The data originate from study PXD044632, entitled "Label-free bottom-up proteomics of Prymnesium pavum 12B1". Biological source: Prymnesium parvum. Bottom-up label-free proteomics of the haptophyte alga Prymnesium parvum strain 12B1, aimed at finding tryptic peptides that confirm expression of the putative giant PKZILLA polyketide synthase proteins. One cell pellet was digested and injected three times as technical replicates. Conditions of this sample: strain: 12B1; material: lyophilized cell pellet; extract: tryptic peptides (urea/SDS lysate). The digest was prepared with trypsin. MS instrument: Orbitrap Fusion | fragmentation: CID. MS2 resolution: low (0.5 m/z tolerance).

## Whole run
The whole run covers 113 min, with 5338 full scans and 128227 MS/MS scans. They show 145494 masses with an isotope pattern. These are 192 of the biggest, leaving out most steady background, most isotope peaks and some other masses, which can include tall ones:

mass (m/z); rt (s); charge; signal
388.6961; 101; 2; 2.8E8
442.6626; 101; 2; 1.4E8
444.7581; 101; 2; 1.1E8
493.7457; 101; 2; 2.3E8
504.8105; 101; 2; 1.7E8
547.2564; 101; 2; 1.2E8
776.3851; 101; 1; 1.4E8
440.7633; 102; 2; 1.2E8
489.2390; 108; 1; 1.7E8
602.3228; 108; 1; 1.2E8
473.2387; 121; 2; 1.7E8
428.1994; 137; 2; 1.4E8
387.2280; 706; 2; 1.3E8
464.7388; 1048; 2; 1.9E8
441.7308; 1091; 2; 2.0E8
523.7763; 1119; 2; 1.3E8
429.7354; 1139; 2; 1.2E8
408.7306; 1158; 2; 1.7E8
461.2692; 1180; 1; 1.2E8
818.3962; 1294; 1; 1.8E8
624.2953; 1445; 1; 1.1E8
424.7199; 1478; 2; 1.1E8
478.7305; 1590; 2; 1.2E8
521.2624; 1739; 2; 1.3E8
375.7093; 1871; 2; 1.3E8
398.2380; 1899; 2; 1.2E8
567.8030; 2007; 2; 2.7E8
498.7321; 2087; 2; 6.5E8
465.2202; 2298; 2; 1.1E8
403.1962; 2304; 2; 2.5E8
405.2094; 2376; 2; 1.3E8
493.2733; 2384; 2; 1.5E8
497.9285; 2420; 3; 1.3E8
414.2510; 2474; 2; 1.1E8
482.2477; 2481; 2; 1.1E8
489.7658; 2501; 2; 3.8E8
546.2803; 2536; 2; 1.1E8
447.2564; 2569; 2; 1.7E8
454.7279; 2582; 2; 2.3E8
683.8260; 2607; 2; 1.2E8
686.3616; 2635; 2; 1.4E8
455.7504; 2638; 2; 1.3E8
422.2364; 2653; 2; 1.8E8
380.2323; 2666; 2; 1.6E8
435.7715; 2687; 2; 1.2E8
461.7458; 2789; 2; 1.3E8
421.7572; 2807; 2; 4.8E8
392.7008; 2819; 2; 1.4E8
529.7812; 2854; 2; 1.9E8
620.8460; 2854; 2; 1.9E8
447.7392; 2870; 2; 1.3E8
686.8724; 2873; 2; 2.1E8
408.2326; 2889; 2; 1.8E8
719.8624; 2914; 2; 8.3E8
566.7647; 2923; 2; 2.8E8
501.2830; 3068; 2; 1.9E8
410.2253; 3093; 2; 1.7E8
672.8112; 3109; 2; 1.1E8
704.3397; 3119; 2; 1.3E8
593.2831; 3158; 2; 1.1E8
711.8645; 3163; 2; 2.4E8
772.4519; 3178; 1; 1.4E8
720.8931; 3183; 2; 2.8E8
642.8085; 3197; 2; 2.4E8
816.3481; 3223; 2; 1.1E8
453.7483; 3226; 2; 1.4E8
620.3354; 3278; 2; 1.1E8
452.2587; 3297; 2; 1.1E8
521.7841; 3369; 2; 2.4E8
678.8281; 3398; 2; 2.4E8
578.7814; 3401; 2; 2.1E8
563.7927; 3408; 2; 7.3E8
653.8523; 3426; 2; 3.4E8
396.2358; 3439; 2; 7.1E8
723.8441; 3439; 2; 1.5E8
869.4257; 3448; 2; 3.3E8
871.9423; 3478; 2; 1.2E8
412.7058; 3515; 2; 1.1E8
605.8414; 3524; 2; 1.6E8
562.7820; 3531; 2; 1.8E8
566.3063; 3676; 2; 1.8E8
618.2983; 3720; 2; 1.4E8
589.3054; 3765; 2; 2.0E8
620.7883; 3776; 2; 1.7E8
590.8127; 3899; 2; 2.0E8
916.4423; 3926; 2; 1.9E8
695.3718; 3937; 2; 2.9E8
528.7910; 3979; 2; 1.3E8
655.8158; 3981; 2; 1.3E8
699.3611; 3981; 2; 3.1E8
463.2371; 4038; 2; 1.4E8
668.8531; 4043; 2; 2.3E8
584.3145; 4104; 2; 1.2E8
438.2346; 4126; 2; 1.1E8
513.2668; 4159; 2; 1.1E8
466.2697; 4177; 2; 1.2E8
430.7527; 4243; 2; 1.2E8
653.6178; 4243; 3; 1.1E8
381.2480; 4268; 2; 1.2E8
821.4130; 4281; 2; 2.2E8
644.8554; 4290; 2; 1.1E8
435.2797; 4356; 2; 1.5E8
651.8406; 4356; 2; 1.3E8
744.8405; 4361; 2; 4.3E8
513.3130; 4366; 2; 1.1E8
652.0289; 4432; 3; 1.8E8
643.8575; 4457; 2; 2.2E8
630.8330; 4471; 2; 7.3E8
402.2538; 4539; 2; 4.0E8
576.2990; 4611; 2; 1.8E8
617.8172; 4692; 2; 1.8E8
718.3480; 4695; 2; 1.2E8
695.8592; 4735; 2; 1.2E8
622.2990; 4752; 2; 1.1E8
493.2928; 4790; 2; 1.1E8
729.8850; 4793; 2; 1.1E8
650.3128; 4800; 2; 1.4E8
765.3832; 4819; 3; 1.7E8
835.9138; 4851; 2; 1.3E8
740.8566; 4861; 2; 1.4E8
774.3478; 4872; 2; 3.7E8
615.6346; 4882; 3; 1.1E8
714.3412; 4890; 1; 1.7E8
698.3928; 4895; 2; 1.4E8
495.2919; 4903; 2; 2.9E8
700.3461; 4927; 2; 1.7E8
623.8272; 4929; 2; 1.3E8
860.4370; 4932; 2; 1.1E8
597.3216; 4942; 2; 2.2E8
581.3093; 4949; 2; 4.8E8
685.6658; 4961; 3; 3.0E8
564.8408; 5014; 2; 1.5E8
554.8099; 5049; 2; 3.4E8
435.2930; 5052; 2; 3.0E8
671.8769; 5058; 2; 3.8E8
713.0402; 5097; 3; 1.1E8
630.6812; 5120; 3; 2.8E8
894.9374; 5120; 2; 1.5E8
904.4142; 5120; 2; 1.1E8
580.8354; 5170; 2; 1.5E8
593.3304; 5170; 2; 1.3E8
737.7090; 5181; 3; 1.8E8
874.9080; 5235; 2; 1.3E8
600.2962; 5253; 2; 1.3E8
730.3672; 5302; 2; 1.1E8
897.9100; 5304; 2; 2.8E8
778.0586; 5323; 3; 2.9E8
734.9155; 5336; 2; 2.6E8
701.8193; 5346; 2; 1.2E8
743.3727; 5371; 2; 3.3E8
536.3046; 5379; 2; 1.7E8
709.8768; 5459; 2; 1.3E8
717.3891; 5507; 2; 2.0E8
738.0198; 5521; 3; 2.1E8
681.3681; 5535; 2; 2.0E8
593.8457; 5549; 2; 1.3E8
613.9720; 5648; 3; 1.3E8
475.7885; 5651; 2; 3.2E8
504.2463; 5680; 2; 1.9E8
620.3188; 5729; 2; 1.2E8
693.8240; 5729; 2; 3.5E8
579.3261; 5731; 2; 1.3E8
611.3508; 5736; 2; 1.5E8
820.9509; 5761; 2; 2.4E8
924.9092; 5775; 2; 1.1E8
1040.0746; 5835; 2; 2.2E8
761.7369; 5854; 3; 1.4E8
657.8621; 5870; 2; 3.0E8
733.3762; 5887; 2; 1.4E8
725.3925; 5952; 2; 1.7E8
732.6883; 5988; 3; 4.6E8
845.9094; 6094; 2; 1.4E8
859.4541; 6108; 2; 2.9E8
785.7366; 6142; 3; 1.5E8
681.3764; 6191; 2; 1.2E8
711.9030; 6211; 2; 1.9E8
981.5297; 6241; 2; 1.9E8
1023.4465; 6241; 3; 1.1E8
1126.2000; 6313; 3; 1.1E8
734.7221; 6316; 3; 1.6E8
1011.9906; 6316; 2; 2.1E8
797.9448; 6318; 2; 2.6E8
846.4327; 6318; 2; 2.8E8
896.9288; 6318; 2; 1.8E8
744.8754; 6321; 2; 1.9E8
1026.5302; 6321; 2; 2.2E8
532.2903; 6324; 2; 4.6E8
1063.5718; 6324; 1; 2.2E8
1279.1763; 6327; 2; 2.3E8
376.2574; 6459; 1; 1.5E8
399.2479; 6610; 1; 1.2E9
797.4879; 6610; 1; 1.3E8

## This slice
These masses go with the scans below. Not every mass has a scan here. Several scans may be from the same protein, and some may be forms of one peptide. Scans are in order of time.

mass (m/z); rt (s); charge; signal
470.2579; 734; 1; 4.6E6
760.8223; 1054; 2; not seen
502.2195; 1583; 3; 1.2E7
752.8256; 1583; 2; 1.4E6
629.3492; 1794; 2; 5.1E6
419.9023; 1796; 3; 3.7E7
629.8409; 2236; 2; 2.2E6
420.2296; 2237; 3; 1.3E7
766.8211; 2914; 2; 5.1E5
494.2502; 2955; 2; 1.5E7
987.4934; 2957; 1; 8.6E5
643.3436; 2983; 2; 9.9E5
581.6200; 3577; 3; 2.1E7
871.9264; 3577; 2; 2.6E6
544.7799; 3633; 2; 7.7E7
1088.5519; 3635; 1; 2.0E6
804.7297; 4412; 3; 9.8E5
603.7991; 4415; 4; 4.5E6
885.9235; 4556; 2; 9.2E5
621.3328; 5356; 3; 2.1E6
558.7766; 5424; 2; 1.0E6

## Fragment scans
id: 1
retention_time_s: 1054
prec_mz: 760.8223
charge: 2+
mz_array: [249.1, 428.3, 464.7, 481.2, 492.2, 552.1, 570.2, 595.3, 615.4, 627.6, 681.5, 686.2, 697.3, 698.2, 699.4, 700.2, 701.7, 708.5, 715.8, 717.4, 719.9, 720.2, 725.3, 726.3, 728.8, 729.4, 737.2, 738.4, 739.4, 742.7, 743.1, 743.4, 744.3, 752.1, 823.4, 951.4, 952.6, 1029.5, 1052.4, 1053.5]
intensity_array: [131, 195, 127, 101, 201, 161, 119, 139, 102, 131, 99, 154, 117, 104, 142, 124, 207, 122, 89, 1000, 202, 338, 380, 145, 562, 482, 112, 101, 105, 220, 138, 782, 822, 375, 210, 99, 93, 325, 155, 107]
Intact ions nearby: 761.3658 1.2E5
Top candidate: MAEHTQSEDVAM[+15.9949]R (prob. 0.90)
Explained peaks:
- y_4, 492.2
- y_7, 823.4
- y_8, 951.4
- y_9, 1052.4
- y_10^2, 595.3
- b_5, 570.2
- b_9, 1029.5
- b_5-18, 552.1
- parent-18^2, 752.1
- y_9 isotope, 1053.5

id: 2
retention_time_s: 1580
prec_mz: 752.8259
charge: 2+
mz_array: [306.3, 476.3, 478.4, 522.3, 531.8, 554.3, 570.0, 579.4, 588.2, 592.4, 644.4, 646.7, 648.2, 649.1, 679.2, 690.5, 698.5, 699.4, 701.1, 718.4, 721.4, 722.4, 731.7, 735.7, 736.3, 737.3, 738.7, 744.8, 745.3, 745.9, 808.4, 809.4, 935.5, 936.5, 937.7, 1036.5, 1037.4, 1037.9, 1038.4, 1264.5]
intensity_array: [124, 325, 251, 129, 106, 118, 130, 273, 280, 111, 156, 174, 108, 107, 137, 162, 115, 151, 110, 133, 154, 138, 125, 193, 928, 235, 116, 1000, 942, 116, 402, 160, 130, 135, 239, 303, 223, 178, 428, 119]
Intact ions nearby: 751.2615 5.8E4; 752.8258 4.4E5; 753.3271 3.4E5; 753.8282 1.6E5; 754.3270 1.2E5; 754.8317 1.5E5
Compared with scan 1, this peptide measures about 15.99 Da lighter. The peaks in common include scan 1's b_5. Moved by the same mass: scan 1's y_4 to 476.3, y_8 to 935.5, y_9 to 1036.5.
Top candidate: MAEHTQSEDVAMR (prob. 0.90)
Explained peaks:
- y_2, 306.3
- y_4, 476.3
- y_8, 935.5
- y_9, 1036.5
- b_5, 570.0
- b_6, 698.5
- parent-17^2, 744.8
- y_9 isotope, 1037.4

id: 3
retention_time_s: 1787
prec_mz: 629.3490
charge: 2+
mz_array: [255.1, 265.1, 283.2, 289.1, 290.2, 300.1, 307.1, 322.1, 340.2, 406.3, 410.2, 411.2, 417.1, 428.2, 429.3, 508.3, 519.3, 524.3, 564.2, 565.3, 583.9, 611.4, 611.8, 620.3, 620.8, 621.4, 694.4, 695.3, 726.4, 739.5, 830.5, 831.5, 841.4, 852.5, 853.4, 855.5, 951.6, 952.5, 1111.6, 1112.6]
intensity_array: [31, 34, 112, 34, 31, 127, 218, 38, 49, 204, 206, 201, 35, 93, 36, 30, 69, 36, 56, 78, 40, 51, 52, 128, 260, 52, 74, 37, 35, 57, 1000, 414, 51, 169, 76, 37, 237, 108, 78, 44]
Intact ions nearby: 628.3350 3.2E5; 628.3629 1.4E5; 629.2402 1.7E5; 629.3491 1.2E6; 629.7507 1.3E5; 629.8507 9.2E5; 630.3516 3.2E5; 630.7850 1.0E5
Top candidate: AGNGKPTLIVC[+57.0215]K (prob. 0.99)
Explained peaks:
- y_2, 307.1
- y_3, 406.3
- y_4, 519.3
- y_7, 830.5
- y_10^2, 565.3
- b_4, 300.1
- b_5, 428.2
- b_8, 739.5
- b_9, 852.5
- b_10, 951.6
- b_11, 1111.6
- y_2-18, 289.1
- b_4-17, 283.2
- b_5-18, 410.2
- parent-18^2, 620.3
- b_5 isotope, 429.3
- y_7 isotope, 831.5
- b_9 isotope, 853.4
- b_10 isotope, 952.5

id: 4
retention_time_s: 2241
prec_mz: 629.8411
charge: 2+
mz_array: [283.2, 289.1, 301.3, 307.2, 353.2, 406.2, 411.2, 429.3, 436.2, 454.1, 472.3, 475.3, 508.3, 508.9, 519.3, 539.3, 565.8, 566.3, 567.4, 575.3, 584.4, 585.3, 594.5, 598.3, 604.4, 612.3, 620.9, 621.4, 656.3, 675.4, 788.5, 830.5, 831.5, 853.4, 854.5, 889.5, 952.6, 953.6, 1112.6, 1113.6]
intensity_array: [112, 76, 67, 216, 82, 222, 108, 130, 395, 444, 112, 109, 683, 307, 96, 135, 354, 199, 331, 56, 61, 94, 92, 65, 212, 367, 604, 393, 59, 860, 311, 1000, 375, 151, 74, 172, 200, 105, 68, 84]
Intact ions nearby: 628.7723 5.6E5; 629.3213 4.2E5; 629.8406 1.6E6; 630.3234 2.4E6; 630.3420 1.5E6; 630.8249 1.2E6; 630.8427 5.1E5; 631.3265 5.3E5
Compared with scan 3, this peptide measures about 0.98 Da heavier. The peaks in common include that scan's y_2, y_3, y_4 and y_7.
Top candidate: AGN[+0.9840]GKPTLIVC[+57.0215]K (prob. 0.95)
Explained peaks:
- y_2, 307.2
- y_3, 406.2
- y_4, 519.3
- y_7, 830.5
- y_9^2, 508.3
- y_10^2, 565.8
- y_11^2, 594.5
- b_4, 301.3
- b_5, 429.3
- b_9, 853.4
- b_10, 952.6
- b_11, 1112.6
- y_2-18, 289.1
- y_10-17, 1113.6
- b_4-18, 283.2
- b_5-18, 411.2
- parent-18^2, 620.9
- y_7 isotope, 831.5
- b_9 isotope, 854.5
- b_10 isotope, 953.6

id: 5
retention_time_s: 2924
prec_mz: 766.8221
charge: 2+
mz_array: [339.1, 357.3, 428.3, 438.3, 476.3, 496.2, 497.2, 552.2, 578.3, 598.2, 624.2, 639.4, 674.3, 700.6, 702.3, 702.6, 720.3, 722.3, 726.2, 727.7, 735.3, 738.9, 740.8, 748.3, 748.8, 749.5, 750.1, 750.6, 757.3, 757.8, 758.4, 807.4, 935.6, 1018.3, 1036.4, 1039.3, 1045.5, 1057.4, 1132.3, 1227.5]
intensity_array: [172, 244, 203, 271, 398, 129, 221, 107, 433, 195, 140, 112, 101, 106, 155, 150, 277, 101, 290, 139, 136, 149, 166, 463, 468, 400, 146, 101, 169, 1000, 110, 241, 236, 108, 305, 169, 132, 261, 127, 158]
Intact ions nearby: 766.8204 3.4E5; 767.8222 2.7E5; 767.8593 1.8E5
Relative to scan 2, the neutral mass is about 27.99 Da heavier. Recurring here: that scan's y_4 and y_9. Moved by the same mass: that scan's b_5 to 598.2, b_6 to 726.2.
Top candidate: [+27.9949]-MAEHTQSEDVAMR (prob. 0.80)
Explained peaks:
- y_4, 476.3
- y_6, 720.3
- y_7, 807.4
- y_9, 1036.4
- b_4, 497.2
- b_5, 598.2
- b_6, 726.2
- b_9, 1057.4
- b_11, 1227.5
- y_10-18^2, 578.3
- parent-18^2, 757.8

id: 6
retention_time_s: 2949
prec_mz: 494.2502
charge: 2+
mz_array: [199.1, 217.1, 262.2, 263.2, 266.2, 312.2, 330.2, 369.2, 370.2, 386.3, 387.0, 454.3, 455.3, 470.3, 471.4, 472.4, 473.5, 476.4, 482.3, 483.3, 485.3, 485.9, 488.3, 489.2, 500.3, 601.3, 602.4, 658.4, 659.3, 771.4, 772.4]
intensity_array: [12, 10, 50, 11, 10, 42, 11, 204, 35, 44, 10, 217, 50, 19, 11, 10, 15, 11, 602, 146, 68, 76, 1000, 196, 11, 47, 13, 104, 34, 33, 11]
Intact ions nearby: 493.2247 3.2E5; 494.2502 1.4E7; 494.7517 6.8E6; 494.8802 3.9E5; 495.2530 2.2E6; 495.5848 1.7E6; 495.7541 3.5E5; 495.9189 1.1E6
Top candidate: ESLGLPEDK (prob. 0.99)
Explained peaks:
- y_2, 262.2
- y_4, 488.3
- y_5, 601.3
- y_6, 658.4
- y_7, 771.4
- y_7^2, 386.3
- b_5, 500.3
- b_3-18, 312.2
- b_4-18, 369.2
- b_5-18, 482.3
- parent-18^2, 485.3
- b_5-18 isotope, 483.3
- y_4 isotope, 489.2
- y_5 isotope, 602.4
- y_6 isotope, 659.3
- y_7 isotope, 772.4

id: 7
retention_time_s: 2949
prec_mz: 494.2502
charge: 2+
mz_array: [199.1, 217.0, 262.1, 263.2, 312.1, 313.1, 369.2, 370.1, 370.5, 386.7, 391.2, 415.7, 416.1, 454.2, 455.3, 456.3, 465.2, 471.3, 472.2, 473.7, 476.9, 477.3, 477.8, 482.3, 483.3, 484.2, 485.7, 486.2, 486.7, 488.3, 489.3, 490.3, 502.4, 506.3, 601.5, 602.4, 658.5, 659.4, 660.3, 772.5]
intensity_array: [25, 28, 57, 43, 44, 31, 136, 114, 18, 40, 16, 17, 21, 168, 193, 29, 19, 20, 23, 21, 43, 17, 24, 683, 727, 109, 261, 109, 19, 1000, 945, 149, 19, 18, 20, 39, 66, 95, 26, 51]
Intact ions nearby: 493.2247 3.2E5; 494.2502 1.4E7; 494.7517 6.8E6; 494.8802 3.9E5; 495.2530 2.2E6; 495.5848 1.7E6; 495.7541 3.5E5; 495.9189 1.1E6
Same precursor as scan 6 and at about the same time. Recurring here: that scan's y_2, y_4, y_5 and y_6.
Top candidate: ESLGLPEDK (prob. 0.99)
Explained peaks:
- y_2, 262.1
- y_3, 391.2
- y_4, 488.3
- y_5, 601.5
- y_6, 658.5
- b_2, 217.0
- y_4-17, 471.3
- b_2-18, 199.1
- b_3-18, 312.1
- b_4-18, 369.2
- b_5-18, 482.3
- a_5, 472.2
- parent-17^2, 486.2

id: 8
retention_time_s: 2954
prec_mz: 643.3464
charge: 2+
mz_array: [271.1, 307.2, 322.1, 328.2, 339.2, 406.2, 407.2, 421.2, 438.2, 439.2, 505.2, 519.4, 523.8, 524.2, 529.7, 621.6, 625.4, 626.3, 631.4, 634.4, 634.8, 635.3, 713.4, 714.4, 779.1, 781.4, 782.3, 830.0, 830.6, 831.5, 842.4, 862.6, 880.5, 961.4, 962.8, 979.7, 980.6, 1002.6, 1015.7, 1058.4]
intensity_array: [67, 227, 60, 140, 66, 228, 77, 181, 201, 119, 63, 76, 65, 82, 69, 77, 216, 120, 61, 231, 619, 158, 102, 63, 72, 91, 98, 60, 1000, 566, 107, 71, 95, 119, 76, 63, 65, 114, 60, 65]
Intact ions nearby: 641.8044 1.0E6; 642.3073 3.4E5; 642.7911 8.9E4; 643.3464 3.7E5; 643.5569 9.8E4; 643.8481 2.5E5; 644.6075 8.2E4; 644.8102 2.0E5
Relative to scan 3, the neutral mass is about 27.99 Da heavier. Recurring here: scan 3's y_2, y_3, y_4 and y_7. Moved by the same mass: that scan's b_4 to 328.2, b_9 to 880.5, b_10 to 979.7.
Top candidate: [+27.9949]-AGNGKPTLIVC[+57.0215]K (prob. 0.90)
Explained peaks:
- y_2, 307.2
- y_3, 406.2
- y_4, 519.4
- y_7, 830.6
- y_9, 1015.7
- b_3, 271.1
- b_4, 328.2
- b_9, 880.5
- b_10, 979.7
- b_5-18, 438.2
- b_9-18, 862.6
- parent-18^2, 634.4
- y_3 isotope, 407.2
- y_7 isotope, 831.5

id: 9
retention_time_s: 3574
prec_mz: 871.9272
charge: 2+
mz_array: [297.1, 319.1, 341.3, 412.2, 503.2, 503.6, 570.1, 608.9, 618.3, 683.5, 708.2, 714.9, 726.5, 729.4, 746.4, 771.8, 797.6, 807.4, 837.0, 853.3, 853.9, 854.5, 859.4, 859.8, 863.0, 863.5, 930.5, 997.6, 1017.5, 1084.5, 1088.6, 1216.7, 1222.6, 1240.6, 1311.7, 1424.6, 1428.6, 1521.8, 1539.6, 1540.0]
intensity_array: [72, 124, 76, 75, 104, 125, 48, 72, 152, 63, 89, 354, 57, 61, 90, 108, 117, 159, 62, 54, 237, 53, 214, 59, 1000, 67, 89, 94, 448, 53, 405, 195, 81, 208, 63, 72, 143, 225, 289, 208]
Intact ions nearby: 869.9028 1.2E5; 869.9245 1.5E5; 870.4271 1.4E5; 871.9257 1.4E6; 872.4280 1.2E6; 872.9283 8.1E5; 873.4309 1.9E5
Top candidate: EANPDKASALQDAIDGK (prob. 0.99)
Explained peaks:
- y_3, 319.1
- y_5, 503.6
- y_6, 618.3
- y_7, 746.4
- y_8, 859.4
- y_9, 930.5
- y_10, 1017.5
- y_11, 1088.6
- y_12, 1216.7
- y_12^2, 608.9
- y_14, 1428.6
- y_14^2, 714.9
- y_15^2, 771.8
- y_16^2, 807.4
- b_4, 412.2
- b_7, 726.5
- b_10, 997.6
- b_12, 1240.6
- b_13, 1311.7
- b_14, 1424.6
- b_15, 1539.6
- y_7-17, 729.4
- b_3-18, 297.1
- b_7-18, 708.2
- b_12-18, 1222.6
- b_15-18, 1521.8
- parent-18^2, 863.0

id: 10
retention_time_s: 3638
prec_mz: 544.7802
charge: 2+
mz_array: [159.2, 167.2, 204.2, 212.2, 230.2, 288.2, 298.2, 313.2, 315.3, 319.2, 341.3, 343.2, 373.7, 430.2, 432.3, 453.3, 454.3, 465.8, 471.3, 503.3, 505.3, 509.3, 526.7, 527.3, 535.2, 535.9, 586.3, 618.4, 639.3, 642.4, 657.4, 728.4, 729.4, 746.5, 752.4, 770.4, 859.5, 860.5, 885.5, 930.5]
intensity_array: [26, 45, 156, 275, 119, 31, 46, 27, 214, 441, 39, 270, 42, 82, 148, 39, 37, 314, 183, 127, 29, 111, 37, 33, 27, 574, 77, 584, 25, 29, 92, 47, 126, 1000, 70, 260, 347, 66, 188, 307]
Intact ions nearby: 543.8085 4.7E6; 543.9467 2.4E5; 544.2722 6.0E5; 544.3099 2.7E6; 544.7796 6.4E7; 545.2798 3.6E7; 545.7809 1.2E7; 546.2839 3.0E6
Against scan 9, this peptide measures about 654.29 Da lighter. The peaks in common include that scan's y_3, y_5, y_6, y_7, y_8 and y_9. Moved by the same mass: scan 9's b_10 to 343.2 (b_4 here), b_12 to 586.3 (b_6 here), b_13 to 657.4 (b_7 here), b_14 to 770.4 (b_8 here), b_15 to 885.5 (b_9 here).
Top candidate: ASALQDAIDGK (prob. 0.99)
Explained peaks:
- y_2, 204.2
- y_3, 319.2
- y_4, 432.3
- y_5, 503.3
- y_6, 618.4
- y_7, 746.5
- y_7^2, 373.7
- y_8, 859.5
- y_8^2, 430.2
- y_9, 930.5
- y_9^2, 465.8
- y_10^2, 509.3
- b_2, 159.2
- b_3, 230.2
- b_4, 343.2
- b_5, 471.3
- b_6, 586.3
- b_7, 657.4
- b_8, 770.4
- b_9, 885.5
- y_7-18, 728.4
- y_7-17, 729.4
- b_3-18, 212.2
- b_5-18, 453.3
- b_7-18, 639.3
- b_8-18, 752.4
- a_4, 315.3
- parent-18^2, 535.9
- y_8 isotope, 860.5

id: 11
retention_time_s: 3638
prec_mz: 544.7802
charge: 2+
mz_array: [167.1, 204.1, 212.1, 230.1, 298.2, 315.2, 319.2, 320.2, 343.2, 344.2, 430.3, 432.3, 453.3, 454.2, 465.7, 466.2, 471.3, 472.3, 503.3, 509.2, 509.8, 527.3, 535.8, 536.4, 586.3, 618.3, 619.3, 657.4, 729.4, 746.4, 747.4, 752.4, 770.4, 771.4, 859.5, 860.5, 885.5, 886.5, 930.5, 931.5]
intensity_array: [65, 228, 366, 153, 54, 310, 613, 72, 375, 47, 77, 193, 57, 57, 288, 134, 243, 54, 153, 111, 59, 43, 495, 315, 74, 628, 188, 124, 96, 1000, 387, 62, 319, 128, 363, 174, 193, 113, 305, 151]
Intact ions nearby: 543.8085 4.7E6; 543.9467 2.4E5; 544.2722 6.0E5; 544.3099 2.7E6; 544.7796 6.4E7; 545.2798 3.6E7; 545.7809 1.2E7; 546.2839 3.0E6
Same precursor as scan 10 and at about the same time. Shared peaks include scan 10's y_5, y_6, y_7, y_8, y_8^2, y_9, y_9^2 and y_10^2.
Top candidate: ASALQDAIDGK (prob. 0.99)
Explained peaks:
- y_2, 204.1
- y_3, 319.2
- y_4, 432.3
- y_5, 503.3
- y_6, 618.3
- y_7, 746.4
- y_8, 859.5
- y_8^2, 430.3
- y_9, 930.5
- y_9^2, 465.7
- y_10^2, 509.2
- b_3, 230.1
- b_4, 343.2
- b_5, 471.3
- b_6, 586.3
- b_7, 657.4
- b_8, 770.4
- b_9, 885.5
- y_7-17, 729.4
- b_3-18, 212.1
- b_5-18, 453.3
- b_5-17, 454.2
- b_8-18, 752.4
- a_4, 315.2
- parent-18^2, 535.8
- b_5 isotope, 472.3
- y_6 isotope, 619.3
- y_7 isotope, 747.4
- b_8 isotope, 771.4
- y_8 isotope, 860.5
- b_9 isotope, 886.5
- y_9 isotope, 931.5

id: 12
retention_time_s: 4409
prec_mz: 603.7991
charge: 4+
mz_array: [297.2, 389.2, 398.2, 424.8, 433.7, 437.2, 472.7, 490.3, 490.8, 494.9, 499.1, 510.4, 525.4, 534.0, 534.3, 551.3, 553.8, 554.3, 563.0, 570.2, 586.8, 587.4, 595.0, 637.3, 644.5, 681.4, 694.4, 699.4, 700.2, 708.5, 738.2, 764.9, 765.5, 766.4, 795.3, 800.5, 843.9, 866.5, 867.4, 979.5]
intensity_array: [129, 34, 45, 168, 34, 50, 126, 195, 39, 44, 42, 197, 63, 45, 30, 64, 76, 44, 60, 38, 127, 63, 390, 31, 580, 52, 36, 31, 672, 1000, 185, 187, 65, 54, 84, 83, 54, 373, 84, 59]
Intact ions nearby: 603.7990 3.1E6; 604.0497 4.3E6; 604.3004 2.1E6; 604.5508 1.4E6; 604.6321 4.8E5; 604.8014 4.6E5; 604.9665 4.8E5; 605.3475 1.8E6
Top candidate: EANPDKASALQDAIDGKTPDLDK (prob. 0.99)
Explained peaks:
- y_4, 490.3
- y_5, 587.4
- y_8^2, 437.2
- y_9^2, 494.9
- y_10^2, 551.3
- y_12^2, 644.5
- y_13^2, 708.5
- y_13^3, 472.7
- y_14^2, 764.9
- y_14^3, 510.4
- y_15^2, 800.5
- y_16^2, 843.9
- y_20^3, 700.2
- y_21^3, 738.2
- b_3-18, 297.2
- b_6-18, 637.3
- b_8-18, 795.3
- b_9-18, 866.5
- b_10-18, 979.5
- y_11^2 or y_17^3, 586.8

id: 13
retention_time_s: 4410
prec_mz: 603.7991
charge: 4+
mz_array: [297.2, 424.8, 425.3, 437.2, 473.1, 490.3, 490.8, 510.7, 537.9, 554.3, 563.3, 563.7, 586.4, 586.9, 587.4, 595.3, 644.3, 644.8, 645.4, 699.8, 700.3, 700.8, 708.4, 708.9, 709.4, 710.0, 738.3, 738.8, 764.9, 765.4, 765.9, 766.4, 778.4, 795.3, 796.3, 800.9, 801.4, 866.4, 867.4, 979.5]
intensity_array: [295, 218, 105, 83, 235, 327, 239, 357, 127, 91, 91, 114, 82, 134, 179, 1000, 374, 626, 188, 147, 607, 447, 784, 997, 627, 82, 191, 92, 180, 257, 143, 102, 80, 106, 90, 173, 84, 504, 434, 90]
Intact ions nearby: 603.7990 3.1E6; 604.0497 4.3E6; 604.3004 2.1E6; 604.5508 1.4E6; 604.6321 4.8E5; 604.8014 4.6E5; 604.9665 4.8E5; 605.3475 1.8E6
The same precursor as scan 12 and at about the same time. The peaks in common include that scan's y_5, y_12^2, y_13^2, y_14^2, y_14^3, y_15^2, y_20^3 and y_21^3.
Top candidate: EANPDKASALQDAIDGKTPDLDK (prob. 0.90)
Explained peaks:
- y_4, 490.3
- y_5, 587.4
- y_12^2, 644.3
- y_13^2, 708.4
- y_14^2, 764.9
- y_14^3, 510.7
- y_15^2, 800.9
- y_20^3, 700.3
- y_21^3, 738.3
- b_3-18, 297.2
- b_8-18, 795.3
- b_9-18, 866.4
- b_10-18, 979.5
- b_11-18^2, 554.3
- b_11^2 or y_16^3, 563.3
- y_11^2 or y_17^3, 586.9

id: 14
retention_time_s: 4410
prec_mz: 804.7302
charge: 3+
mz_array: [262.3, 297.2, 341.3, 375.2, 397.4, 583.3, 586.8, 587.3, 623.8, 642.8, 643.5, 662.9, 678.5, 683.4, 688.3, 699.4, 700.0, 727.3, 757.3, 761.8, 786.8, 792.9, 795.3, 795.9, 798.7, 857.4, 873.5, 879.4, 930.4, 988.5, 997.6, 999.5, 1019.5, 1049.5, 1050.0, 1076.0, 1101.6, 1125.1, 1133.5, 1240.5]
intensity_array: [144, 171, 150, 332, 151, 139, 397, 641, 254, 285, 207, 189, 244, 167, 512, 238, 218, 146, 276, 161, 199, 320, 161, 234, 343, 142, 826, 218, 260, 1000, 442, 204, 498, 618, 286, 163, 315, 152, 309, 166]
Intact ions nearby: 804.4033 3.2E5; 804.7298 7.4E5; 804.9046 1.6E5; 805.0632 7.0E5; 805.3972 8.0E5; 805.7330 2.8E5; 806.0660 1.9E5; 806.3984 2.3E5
Relative to scan 9, the neutral mass is about 669.33 Da heavier. The peaks in common include scan 9's b_10 and b_12. Moved by the same mass, divided by the ion's charge: scan 9's y_3 to 988.5 (y_9 here), y_14^2 to 1049.5 (y_20^2 here).
Top candidate: EANPDKASALQDAIDGKTPDLDK (prob. 0.99)
Explained peaks:
- y_2, 262.3
- y_3, 375.2
- y_5, 587.3
- y_6, 688.3
- y_8, 873.5
- y_9, 988.5
- y_10, 1101.6
- y_11^2, 586.8
- y_17^2, 879.4
- y_20^2, 1049.5
- b_10, 997.6
- b_12, 1240.5
- b_20^2, 1019.5
- b_21^2, 1076.0
- b_22^2, 1133.5
- b_3-18, 297.2
- b_8-18, 795.3

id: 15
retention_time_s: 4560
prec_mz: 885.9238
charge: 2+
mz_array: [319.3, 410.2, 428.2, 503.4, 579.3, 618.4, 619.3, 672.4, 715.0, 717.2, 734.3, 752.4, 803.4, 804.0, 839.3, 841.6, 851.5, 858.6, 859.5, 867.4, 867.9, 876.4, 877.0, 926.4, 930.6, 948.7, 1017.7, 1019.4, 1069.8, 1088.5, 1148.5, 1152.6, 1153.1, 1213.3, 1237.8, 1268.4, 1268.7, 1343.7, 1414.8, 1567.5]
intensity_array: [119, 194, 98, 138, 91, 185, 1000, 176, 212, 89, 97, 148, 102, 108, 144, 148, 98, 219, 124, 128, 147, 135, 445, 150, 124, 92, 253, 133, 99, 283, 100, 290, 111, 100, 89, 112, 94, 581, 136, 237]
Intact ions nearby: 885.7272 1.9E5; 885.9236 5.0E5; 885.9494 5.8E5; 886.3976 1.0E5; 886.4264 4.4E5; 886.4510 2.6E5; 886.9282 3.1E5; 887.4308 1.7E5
Against scan 9, the neutral mass is about 27.99 Da heavier. Shared peaks include that scan's y_3, y_5, y_6, y_8, y_9, y_10 and y_14^2. Moved by the same mass: that scan's b_12 to 1268.7.
Top candidate: [+27.9949]-EANPDKASALQDAIDGK (prob. 0.85)
Explained peaks:
- y_3, 319.3
- y_5, 503.4
- y_6, 618.4
- y_8, 859.5
- y_9, 930.6
- y_10, 1017.7
- y_14^2, 715.0
- b_12, 1268.7
- y_8-18 or b_8, 841.6
- parent-18^2, 877.0

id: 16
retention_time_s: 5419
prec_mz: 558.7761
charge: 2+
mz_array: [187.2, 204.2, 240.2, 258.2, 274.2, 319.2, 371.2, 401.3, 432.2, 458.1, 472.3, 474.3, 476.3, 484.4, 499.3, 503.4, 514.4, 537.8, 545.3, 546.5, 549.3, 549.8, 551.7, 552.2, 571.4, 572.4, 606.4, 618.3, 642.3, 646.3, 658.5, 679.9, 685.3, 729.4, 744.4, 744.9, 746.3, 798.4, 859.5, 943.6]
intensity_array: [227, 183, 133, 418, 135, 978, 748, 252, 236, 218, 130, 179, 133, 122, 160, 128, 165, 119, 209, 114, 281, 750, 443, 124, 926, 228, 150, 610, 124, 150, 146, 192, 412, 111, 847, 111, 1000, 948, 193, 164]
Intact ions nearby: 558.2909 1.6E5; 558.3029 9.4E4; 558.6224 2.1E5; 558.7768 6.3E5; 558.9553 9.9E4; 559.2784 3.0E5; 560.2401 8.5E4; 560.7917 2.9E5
Relative to scan 10, the neutral mass is about 27.99 Da heavier. Recurring here: scan 10's y_2, y_3, y_4, y_5, y_6, y_7 and y_8. Moved by the same mass: that scan's b_2 to 187.2, b_3 to 258.2, b_4 to 371.2, b_5 to 499.3, b_7 to 685.3.
Top candidate: [+27.9949]-ASALQDAIDGK (prob. 0.85)
Explained peaks:
- y_2, 204.2
- y_3, 319.2
- y_4, 432.2
- y_5, 503.4
- y_6, 618.3
- y_7, 746.3
- y_8, 859.5
- b_2, 187.2
- b_3, 258.2
- b_4, 371.2
- b_5, 499.3
- b_7, 685.3
- b_8, 798.4
- y_7-17, 729.4
- b_3-18, 240.2
- parent-18^2, 549.8

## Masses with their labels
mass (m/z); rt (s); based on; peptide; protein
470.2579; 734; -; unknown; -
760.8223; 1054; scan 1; MAEHTQSEDVAM[+15.9949]R; Transketolase (A0AB34K965)
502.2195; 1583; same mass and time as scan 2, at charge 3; MAEHTQSEDVAMR; Transketolase (A0AB34K965)
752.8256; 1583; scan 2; MAEHTQSEDVAMR; Transketolase (A0AB34K965)
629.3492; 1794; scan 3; AGNGKPTLIVC[+57.0215]K; Transketolase (A0AB34K965)
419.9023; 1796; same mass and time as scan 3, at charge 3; AGNGKPTLIVC[+57.0215]K; Transketolase (A0AB34K965)
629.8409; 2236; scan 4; AGN[+0.9840]GKPTLIVC[+57.0215]K; Transketolase (A0AB34K965)
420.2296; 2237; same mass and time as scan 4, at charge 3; AGN[+0.9840]GKPTLIVC[+57.0215]K; Transketolase (A0AB34K965)
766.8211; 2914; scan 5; [+27.9949]-MAEHTQSEDVAMR (uncertain); Transketolase (A0AB34K965), if the peptide is right
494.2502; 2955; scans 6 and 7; ESLGLPEDK; Transketolase (A0AB34K965)
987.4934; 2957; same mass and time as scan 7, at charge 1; ESLGLPEDK; Transketolase (A0AB34K965)
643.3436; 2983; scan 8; [+27.9949]-AGNGKPTLIVC[+57.0215]K; Transketolase (A0AB34K965)
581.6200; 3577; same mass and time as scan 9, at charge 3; EANPDKASALQDAIDGK; Transketolase (A0AB34K965)
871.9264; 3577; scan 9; EANPDKASALQDAIDGK; Transketolase (A0AB34K965)
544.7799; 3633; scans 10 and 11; ASALQDAIDGK; Transketolase (A0AB34K965)
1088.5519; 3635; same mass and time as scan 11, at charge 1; ASALQDAIDGK; Transketolase (A0AB34K965)
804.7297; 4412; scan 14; EANPDKASALQDAIDGKTPDLDK; Transketolase (A0AB34K965)
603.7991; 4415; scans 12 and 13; EANPDKASALQDAIDGKTPDLDK; Transketolase (A0AB34K965)
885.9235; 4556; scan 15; [+27.9949]-EANPDKASALQDAIDGK; Transketolase (A0AB34K965)
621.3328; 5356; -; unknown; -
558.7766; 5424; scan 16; [+27.9949]-ASALQDAIDGK; Transketolase (A0AB34K965)

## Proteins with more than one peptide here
- Scans 1, 2, 3, 4, 6, 7, 8, 9, 10, 11, 12, 13, 14, 15 and 16: 6 peptides of Transketolase (AB1Y20_001619, A0AB34K965). These scans cover residues 238-250, 278-289, 319-327 and 361-383 of its 697 residues. Scan 5 may belong here too.